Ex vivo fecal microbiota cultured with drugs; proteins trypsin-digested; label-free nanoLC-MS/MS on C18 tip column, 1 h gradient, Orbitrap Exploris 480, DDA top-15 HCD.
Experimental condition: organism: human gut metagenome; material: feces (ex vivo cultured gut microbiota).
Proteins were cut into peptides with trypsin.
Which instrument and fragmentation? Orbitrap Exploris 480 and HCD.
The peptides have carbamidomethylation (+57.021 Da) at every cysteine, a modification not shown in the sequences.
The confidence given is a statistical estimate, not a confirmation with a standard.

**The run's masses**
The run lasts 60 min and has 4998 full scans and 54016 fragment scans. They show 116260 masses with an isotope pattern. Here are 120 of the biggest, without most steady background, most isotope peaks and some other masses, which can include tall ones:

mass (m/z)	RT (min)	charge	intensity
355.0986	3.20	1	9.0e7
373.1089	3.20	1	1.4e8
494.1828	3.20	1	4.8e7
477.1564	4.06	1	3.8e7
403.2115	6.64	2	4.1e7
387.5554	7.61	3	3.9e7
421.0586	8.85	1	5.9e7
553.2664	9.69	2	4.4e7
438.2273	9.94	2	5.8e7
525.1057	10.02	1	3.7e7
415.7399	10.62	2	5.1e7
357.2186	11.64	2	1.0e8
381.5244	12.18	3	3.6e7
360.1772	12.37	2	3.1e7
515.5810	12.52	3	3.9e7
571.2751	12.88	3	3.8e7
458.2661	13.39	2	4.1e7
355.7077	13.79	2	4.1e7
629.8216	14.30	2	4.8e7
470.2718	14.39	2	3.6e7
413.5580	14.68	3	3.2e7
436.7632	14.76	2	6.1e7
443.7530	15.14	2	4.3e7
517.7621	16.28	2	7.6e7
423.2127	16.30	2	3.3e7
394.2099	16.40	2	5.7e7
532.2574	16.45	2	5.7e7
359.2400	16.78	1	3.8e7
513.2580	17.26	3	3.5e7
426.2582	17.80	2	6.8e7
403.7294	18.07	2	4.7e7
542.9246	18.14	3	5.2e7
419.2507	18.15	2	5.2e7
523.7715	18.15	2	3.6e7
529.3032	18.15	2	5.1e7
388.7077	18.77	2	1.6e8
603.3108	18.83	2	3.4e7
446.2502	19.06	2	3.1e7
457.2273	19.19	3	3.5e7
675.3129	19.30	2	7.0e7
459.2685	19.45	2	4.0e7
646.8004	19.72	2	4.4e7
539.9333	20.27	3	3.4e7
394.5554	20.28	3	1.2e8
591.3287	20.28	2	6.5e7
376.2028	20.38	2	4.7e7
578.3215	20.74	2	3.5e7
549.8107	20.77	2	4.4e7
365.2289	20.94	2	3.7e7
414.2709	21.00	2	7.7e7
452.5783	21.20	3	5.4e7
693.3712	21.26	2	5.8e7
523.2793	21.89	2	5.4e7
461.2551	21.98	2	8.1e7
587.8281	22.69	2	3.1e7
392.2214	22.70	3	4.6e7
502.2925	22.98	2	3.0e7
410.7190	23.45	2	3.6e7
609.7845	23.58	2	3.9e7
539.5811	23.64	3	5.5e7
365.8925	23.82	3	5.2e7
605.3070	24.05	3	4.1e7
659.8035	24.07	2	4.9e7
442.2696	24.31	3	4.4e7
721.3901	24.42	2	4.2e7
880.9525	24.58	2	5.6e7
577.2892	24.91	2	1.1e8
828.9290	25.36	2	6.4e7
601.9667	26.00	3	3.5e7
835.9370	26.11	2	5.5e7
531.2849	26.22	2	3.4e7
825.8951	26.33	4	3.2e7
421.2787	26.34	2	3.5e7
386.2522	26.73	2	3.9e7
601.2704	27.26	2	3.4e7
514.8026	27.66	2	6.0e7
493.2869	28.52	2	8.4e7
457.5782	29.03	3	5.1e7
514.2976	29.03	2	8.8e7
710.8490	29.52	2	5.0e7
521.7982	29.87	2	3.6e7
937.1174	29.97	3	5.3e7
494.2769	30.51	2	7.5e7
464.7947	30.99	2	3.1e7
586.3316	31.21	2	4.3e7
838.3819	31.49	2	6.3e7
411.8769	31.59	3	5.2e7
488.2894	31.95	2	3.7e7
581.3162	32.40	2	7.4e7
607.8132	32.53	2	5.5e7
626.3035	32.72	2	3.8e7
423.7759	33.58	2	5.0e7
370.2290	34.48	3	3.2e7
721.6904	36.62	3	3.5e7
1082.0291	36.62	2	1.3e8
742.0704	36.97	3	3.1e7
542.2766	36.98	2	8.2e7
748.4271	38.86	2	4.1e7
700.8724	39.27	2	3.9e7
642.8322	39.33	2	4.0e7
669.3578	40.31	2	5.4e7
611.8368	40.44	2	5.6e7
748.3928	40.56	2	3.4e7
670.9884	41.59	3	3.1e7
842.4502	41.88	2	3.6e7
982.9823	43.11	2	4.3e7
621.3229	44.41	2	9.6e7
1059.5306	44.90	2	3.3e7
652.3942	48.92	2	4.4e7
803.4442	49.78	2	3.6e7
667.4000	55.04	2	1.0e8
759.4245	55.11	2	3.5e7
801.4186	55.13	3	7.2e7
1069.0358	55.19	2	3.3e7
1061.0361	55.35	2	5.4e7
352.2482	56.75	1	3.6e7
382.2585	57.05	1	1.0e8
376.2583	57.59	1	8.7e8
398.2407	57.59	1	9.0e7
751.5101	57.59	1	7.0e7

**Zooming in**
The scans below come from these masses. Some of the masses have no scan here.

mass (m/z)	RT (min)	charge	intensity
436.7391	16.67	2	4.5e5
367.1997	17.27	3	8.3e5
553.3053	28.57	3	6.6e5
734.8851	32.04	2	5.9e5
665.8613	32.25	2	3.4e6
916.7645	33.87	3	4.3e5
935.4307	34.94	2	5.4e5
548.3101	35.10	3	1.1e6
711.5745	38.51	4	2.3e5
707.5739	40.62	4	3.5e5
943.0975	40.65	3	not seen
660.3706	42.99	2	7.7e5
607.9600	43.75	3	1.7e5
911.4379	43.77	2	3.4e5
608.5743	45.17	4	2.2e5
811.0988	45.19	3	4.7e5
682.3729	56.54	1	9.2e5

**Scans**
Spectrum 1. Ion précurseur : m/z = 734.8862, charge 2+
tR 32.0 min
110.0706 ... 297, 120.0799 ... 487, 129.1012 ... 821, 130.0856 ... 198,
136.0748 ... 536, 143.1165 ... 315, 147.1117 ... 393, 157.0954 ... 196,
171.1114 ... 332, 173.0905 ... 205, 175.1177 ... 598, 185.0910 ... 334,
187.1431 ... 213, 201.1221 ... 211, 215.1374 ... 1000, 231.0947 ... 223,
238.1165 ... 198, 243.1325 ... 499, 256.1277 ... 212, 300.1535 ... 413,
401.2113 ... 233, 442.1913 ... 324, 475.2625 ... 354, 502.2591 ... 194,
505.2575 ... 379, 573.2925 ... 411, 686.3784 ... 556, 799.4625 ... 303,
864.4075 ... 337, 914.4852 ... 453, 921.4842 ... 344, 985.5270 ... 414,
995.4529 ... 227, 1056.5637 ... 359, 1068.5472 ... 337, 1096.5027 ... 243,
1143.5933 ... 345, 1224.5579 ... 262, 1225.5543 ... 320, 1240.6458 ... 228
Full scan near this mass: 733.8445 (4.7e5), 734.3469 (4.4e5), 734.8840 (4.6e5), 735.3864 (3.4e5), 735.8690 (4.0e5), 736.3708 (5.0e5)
Peptide: LDPSAADIIATPER
Estimated confidence: very strong, 99%
Assignments:
y1	175.1177
y3	401.2113
y4	502.2591
y5	573.2925
y6	686.3784
y7	799.4625
y8	914.4852
y9	985.5270
y10	1056.5637
y11	1143.5933
y12	1240.6458
b11	1068.5472
a2	201.1221
PSA-H2O internal	238.1165
PSA internal	256.1277
PSAAD internal	442.1913
Likely interfering peptide: LEGATMDMLGTAEK, 2+, precursor 733.85. Ions: y1 147.1117, b2 243.1325, b3 300.1535, y5 505.2575, y8 864.4075, y9 995.4529, y12 1224.5579

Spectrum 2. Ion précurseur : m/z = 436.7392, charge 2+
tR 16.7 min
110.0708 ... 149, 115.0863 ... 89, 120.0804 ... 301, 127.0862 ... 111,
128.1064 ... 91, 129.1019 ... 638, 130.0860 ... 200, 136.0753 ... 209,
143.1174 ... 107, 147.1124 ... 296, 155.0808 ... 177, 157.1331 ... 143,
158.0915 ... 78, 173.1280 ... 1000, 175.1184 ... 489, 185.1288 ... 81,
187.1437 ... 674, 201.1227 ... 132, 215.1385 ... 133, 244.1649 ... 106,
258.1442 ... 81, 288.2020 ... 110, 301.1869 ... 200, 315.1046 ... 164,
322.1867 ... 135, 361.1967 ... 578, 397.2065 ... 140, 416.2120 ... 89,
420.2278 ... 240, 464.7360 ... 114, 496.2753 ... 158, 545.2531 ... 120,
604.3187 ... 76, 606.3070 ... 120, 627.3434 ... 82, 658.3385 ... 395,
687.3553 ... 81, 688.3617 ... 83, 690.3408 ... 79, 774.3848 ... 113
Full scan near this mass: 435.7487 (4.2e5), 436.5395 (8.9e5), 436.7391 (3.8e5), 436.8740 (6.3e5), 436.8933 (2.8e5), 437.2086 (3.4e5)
Peptide: TLIEDGPK
Estimated confidence: very strong, 99%
Assignments:
y1	147.1124
y2	244.1649
y3	301.1869
y4	416.2120
y5	545.2531
y6	658.3385
b2	215.1385
y1-H2O	129.1019
y1-NH3	130.0860
a2	187.1437

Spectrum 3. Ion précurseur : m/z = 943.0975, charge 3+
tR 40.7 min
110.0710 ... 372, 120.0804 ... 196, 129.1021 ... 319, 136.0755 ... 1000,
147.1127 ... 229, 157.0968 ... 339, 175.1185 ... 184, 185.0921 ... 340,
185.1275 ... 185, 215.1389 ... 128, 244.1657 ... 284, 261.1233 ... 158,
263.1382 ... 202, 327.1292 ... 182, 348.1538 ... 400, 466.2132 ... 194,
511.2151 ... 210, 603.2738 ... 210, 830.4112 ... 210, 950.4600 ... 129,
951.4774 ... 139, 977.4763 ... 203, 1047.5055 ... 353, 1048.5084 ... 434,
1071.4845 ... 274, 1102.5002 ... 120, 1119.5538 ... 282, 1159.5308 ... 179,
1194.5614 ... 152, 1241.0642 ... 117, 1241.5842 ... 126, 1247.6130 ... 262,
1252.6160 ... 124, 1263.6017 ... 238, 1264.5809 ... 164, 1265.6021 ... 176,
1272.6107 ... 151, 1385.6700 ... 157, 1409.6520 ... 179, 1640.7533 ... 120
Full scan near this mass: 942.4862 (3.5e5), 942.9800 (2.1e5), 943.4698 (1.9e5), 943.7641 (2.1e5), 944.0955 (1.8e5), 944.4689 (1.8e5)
Peptide: SPYYINQADFVACHNPAYIHMGMK
Estimated confidence: strong, 90%
Assignments:
y1	147.1127
y4	466.2132
y5	603.2738
y8	950.4600
y9	1047.5055
y19++	1102.5002
b2	185.0921
b3	348.1538
b4	511.2151
y1-H2O	129.1021
y2-NH3	261.1233
a2	157.0968
immonium H	110.0710
immonium F	120.0804
immonium Y	136.0755
y9 isotope	1048.5084

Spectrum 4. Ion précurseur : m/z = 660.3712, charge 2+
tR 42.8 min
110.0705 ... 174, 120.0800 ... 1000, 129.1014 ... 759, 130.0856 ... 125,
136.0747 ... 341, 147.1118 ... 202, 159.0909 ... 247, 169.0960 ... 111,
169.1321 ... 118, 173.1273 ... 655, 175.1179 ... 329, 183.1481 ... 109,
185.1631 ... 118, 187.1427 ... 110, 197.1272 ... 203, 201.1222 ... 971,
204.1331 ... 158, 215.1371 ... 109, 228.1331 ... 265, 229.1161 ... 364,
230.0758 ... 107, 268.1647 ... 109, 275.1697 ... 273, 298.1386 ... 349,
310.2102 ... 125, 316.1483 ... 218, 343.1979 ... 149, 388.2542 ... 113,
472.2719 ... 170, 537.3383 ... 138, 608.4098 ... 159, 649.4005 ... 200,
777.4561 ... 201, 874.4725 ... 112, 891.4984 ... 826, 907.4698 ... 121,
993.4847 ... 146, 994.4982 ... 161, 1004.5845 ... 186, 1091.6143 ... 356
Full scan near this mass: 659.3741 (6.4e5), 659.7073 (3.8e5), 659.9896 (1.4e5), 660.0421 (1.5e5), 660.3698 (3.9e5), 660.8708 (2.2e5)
Peptide: DLSINQTFIIR
Estimated confidence: very strong, 99%
Assignments:
y1	175.1179
y5	649.4005
y6	777.4561
y7	891.4984
y8	1004.5845
y9	1091.6143
b2	229.1161
b3	316.1483
y7-NH3	874.4725
b3-H2O	298.1386
a2	201.1222
IN internal	228.1331
immonium F	120.0800

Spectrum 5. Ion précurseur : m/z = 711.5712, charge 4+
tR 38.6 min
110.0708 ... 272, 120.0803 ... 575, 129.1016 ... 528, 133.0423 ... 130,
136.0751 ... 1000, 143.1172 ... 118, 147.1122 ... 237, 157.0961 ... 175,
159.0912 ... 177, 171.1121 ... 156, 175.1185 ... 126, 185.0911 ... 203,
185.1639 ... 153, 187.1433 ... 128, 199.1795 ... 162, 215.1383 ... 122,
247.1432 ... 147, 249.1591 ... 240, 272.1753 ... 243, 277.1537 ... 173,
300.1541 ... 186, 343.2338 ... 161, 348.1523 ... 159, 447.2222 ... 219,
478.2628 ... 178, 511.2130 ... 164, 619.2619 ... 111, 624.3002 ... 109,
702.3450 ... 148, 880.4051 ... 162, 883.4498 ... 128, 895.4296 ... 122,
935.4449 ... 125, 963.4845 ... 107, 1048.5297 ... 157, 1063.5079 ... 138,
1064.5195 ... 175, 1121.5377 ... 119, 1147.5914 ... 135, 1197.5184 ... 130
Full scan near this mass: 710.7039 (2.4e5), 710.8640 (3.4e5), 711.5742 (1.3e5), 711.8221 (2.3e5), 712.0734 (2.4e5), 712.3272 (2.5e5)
Against scan 3, the neutral mass is about 15.99 Da heavier. Recurring here: scan 3's b2, b3, b4 and y1. Moved by the same mass: that scan's y5 to 619.2619, y9 to 1063.5079.
Peptide: SPYYINQADFVACHNPAYIHM[+15.9949]GMK
Estimated confidence: weak, 50%
Not ruled out: SPYYINQADFVACHNPAYIHMGM[+15.9949]K, very weak, 35%
Assignments (top candidate):
y1	147.1122
y5	619.2619
y7	895.4296
y9	1063.5079
b2	185.0911
b3	348.1523
b4	511.2130
b5	624.3002
y1-H2O	129.1016
a2	157.0961
VA-CO internal	143.1172
VA internal	171.1121
FV internal	247.1432
YI-CO internal	249.1591
YI internal	277.1537
immonium H	110.0708
immonium F	120.0803
immonium C(cam)	133.0423
immonium Y	136.0751
y9 isotope	1064.5195

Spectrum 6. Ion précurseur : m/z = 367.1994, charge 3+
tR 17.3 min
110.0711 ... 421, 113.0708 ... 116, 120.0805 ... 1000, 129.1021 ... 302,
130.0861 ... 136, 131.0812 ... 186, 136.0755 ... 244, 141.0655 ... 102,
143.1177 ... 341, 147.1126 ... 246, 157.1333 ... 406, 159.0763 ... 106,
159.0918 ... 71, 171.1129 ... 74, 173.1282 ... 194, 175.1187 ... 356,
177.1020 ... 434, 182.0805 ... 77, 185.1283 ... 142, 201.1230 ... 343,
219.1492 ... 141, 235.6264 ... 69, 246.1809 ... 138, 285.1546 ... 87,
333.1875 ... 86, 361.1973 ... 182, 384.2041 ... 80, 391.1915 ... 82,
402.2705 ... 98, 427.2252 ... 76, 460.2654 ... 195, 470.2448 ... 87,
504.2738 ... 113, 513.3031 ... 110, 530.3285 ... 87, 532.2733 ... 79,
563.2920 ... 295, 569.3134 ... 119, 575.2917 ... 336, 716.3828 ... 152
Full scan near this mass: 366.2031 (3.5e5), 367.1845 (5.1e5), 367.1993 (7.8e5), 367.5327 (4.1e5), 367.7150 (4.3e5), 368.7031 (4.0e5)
Peptide: FVHFVHASR
Estimated confidence: very strong, 99%
Assignments:
y1	175.1187
y3	333.1875
y4	470.2448
y4++	235.6264
y5	569.3134
y6	716.3828
y7++	427.2252
y7+++	285.1546
b3	384.2041
a2	219.1492
prec-H2O+++	361.1973
immonium H	110.0711
immonium F	120.0805

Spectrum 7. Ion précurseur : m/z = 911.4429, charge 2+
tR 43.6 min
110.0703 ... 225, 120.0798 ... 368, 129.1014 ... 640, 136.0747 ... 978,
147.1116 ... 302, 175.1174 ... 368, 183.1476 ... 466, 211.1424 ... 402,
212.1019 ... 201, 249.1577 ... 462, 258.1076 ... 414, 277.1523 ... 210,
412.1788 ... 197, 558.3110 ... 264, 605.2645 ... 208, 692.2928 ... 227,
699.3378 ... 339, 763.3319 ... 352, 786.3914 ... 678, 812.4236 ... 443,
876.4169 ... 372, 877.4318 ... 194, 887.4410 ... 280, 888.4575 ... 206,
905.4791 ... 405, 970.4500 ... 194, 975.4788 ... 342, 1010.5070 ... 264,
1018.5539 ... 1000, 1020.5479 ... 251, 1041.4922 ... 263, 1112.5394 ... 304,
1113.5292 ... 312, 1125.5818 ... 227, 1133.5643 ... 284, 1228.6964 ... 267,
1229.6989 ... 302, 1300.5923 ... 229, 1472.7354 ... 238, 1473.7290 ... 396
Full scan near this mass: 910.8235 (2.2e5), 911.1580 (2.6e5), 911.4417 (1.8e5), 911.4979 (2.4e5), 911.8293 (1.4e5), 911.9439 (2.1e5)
Peptide: AGELDFDVVIASPDAM[+15.9949]R
Estimated confidence: strong, 90%
Assignments:
y1	175.1174
y5	605.2645
y6	692.2928
y7	763.3319
y8	876.4169
y9	975.4788
b3	258.1076
y7-CH4SO	699.3378
y11-CH4SO	1125.5818
b11-H2O	1112.5394
immonium F	120.0798

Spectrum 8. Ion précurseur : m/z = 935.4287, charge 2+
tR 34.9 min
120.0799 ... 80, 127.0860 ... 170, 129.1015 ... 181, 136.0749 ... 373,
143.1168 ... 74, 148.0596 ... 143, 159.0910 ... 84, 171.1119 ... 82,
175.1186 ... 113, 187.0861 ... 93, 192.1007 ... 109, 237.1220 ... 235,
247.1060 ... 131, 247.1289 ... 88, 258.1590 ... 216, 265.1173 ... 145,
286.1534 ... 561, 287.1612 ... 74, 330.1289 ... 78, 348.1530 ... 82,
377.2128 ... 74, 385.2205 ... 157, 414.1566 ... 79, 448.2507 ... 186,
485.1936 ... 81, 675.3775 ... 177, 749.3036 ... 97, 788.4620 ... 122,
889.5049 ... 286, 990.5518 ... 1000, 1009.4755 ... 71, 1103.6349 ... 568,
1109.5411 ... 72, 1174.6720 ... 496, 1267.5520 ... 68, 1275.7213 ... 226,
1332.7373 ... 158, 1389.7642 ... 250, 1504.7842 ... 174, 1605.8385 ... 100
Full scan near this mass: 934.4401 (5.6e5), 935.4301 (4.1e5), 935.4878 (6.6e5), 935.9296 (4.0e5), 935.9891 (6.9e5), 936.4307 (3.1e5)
Peptide: VWVYKGDNFGQEEAVE
Estimated confidence: moderate, 75%
Not ruled out: something else, very weak, 25%
Assignments:
y1	148.0596
y2	247.1289
b2	286.1534
b3	385.2205
b9	1109.5411
a2	258.1590
EEA internal	330.1289
VYKG internal	448.2507
immonium F	120.0799
immonium Y	136.0749
immonium W	159.0910

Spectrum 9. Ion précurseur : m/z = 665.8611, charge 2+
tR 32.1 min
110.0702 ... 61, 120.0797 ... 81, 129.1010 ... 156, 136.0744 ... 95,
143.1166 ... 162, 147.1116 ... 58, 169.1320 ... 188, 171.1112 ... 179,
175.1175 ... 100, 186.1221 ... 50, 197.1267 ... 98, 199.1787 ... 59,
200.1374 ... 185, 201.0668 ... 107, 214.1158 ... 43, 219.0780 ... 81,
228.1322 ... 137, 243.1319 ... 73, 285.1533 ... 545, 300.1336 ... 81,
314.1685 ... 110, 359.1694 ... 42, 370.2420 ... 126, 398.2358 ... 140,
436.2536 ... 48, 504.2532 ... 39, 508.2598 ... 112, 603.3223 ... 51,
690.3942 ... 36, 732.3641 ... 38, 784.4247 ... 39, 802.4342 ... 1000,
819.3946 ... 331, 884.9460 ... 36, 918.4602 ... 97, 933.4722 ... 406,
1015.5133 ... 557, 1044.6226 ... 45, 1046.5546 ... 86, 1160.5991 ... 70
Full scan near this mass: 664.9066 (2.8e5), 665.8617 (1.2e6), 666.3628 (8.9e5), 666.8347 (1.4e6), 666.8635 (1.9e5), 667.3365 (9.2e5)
Peptide: AVNIMPSTLASAR
Estimated confidence: strong, 90%
Assignments:
y1	175.1175
y8	802.4342
y9	933.4722
y10	1046.5546
y11	1160.5991
b2	171.1112
b3	285.1533
b4	398.2358
y8-H2O	784.4247
a2	143.1166
a4	370.2420
VN-CO internal	186.1221
NI-CO internal	200.1374
VN internal	214.1158
NI internal	228.1322
NIM internal	359.1694
Likely interfering peptide: MSVPVSEVMTPR, 2+, precursor 666.84. Ions: b2 219.0780, y4 504.2532, y5 603.3223, y6 732.3641, y7 819.3946, y8 918.4602, y9 1015.5133

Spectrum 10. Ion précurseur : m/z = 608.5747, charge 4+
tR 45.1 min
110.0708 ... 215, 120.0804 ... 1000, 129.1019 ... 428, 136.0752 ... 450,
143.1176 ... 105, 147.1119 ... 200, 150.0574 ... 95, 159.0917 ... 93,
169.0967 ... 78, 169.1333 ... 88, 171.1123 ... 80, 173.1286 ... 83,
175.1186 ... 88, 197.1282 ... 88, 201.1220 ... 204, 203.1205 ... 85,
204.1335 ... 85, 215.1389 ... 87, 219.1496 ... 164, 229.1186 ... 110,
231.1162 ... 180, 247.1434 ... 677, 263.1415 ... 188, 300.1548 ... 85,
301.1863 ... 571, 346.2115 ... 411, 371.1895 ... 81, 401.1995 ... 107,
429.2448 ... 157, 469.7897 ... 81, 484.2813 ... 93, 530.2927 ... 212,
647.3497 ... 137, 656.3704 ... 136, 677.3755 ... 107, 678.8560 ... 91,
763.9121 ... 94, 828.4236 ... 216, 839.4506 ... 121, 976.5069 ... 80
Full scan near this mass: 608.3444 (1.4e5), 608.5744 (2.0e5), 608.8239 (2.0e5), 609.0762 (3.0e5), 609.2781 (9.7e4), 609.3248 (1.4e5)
Peptide: KIQNYLSQPFHVAEVFTGAPGK
Estimated confidence: very strong, 99%
Assignments:
y1	147.1119
y2	204.1335
y3	301.1863
y5	429.2448
y6	530.2927
y10	976.5069
b4	484.2813
b5	647.3497
b11++	678.8560
b13++	763.9121
b14++	828.4236
y1-H2O	129.1019
VA-CO internal	143.1176
AP internal	169.0967
VA internal	171.1123
LS-CO internal	173.1286
LS internal	201.1220
VF-CO internal	219.1496
EV internal	229.1186
VF internal	247.1434
VAE internal	300.1548
immonium H	110.0708
immonium F	120.0804
immonium Y	136.0752

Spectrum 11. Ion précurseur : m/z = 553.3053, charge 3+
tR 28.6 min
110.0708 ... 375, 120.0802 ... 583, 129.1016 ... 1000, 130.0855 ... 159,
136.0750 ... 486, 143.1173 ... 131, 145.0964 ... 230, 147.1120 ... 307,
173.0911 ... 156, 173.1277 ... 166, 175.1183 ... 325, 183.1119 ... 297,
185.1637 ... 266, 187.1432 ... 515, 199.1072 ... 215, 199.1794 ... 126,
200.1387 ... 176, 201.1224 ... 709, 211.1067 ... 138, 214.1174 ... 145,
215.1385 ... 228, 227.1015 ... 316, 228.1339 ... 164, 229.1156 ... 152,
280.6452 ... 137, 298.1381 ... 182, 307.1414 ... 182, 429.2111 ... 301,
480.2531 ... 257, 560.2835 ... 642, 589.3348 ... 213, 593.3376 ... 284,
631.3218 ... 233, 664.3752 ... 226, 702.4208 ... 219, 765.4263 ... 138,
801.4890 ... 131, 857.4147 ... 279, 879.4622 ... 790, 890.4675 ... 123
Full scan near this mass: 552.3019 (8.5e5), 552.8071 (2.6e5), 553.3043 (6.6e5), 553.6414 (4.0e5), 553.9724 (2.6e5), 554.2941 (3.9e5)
Peptide: KLVM[+15.9949]TLVPEAPGVCK
Estimated confidence: very strong, 99%
Assignments:
y1	147.1120
y2	307.1414
y5	560.2835
y5++	280.6452
y6	631.3218
y8	857.4147
y8++	429.2111
b5	589.3348
b6	702.4208
b7	801.4890
y1-H2O	129.1016
y1-NH3	130.0855
PEA internal	298.1381

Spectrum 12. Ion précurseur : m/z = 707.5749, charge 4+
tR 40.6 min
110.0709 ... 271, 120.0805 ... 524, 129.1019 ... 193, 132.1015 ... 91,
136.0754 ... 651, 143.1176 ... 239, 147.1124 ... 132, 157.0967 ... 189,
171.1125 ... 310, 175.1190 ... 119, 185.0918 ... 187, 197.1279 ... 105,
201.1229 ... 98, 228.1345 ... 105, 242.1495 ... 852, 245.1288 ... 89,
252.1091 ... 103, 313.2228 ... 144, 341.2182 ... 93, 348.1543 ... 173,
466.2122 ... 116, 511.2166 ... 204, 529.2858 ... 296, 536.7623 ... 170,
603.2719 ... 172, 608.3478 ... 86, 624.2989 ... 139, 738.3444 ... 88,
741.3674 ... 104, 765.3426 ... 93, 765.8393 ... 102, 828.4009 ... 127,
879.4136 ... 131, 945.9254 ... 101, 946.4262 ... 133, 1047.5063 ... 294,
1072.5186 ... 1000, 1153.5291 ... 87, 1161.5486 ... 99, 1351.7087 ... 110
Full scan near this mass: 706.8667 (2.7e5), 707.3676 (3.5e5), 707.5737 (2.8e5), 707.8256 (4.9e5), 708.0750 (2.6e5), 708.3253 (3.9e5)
The same neutral mass as scan 3, at another charge and at about the same time. Recurring here: scan 3's b2, b3, b4, y1, y4, y5 and y9.
Peptide: SPYYINQADFVACHNPAYIHMGMK
Estimated confidence: very strong, 99%
Assignments:
y1	147.1124
y4	466.2122
y5	603.2719
y7	879.4136
y9	1047.5063
y10	1161.5486
y13++	765.3426
y16++	945.9254
b2	185.0918
b3	348.1543
b4	511.2166
b5	624.2989
b6	738.3444
y1-H2O	129.1019
a2	157.0967
VA-CO internal	143.1176
VA internal	171.1125
IN internal	228.1345
HN internal	252.1091
immonium H	110.0709
immonium F	120.0805
immonium Y	136.0754
y13++ isotope	765.8393
y16++ isotope	946.4262

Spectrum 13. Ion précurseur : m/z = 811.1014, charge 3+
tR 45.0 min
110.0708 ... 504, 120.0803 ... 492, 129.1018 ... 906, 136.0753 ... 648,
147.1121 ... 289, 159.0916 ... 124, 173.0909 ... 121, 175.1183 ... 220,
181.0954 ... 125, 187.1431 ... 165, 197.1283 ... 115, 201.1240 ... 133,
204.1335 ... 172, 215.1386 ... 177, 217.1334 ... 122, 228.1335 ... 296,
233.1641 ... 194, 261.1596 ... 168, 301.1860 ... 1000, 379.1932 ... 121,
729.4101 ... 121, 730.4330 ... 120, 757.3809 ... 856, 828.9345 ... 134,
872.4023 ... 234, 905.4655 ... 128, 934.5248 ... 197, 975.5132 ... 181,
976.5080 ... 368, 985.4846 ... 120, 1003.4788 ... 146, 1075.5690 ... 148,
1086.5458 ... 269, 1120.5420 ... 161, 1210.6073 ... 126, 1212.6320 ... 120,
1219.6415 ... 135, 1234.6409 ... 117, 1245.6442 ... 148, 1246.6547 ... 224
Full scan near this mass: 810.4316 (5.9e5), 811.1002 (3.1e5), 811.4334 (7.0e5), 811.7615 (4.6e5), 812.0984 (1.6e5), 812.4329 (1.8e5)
The same neutral mass as scan 10, at another charge and at about the same time. The peaks in common include that scan's y1, y2, y3 and y10.
Peptide: KIQNYLSQPFHVAEVFTGAPGK
Estimated confidence: strong, 90%
Assignments:
y1	147.1121
y2	204.1335
y3	301.1860
y9	905.4655
y10	976.5080
y11	1075.5690
y12	1212.6320
b8	975.5132
b10	1219.6415
y1-H2O	129.1018
y20-H2O++	1086.5458
LS internal	201.1240
immonium H	110.0708
immonium F	120.0803
immonium Y	136.0753

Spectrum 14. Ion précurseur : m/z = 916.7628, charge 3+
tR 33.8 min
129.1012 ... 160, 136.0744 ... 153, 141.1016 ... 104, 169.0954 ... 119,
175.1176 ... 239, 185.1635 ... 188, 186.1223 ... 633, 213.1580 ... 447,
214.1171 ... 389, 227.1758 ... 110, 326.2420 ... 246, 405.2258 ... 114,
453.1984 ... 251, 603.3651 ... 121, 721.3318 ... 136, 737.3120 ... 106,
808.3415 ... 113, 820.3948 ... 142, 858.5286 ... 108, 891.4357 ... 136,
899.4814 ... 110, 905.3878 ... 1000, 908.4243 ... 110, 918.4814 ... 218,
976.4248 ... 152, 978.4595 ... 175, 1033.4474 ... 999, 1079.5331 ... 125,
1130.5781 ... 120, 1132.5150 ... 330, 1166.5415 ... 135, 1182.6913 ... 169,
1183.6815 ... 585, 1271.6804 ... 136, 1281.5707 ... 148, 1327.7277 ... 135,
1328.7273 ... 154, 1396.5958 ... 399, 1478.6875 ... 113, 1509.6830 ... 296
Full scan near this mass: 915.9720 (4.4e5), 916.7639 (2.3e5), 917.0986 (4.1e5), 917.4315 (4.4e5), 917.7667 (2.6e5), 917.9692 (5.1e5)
Peptide: NVGTLDVKDDNVGTGMVGAPACGDVMR
Estimated confidence: strong, 90%
Assignments:
y1	175.1176
y3	405.2258
y7	808.3415
y8	905.3878
y8++	453.1984
y9	976.4248
y10	1033.4474
y11	1132.5150
b2	214.1171
a2	186.1223
AP-CO internal	141.1016
AP internal	169.0954

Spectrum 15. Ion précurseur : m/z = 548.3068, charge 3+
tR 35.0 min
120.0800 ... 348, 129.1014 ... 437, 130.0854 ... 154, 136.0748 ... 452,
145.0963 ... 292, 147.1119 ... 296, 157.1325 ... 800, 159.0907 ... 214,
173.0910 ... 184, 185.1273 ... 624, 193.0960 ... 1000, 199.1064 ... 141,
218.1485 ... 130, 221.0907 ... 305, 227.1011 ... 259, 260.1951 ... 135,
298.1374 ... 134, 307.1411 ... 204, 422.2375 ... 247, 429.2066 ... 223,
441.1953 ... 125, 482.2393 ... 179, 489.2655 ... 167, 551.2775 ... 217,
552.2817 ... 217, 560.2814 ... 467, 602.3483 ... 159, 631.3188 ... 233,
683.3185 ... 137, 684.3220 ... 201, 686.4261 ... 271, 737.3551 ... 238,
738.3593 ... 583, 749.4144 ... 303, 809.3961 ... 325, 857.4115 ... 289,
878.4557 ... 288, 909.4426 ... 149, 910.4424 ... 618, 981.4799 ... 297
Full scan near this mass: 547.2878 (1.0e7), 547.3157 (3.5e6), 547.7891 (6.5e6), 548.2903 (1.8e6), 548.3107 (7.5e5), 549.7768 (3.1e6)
Peptide: KLVMTLVPEAPGVCK isolated at M+1
Estimated confidence: strong, 90%
Assignments:
y1	147.1119
y2	307.1411
y5	560.2814
y6	631.3188
y8	857.4115
y8++	429.2066
b6	686.4261
y1-H2O	129.1014
y1-NH3	130.0854

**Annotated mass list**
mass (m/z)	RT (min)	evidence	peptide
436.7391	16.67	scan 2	TLIEDGPK
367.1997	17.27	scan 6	FVHFVHASR
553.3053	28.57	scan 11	KLVM[+15.9949]TLVPEAPGVCK
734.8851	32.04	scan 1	LDPSAADIIATPER
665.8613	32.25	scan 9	AVNIMPSTLASAR
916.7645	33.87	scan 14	NVGTLDVKDDNVGTGMVGAPACGDVMR
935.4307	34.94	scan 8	VWVYKGDNFGQEEAVE (uncertain)
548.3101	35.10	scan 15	KLVMTLVPEAPGVCK isolated at M+1
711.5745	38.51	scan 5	SPYYINQADFVACHNPAYIHM[+15.9949]GMK (site uncertain)
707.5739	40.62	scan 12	SPYYINQADFVACHNPAYIHMGMK
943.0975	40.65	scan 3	SPYYINQADFVACHNPAYIHMGMK
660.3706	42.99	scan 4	DLSINQTFIIR
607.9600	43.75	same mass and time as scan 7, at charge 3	AGELDFDVVIASPDAM[+15.9949]R
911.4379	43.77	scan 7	AGELDFDVVIASPDAM[+15.9949]R
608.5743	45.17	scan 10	KIQNYLSQPFHVAEVFTGAPGK
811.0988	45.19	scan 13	KIQNYLSQPFHVAEVFTGAPGK
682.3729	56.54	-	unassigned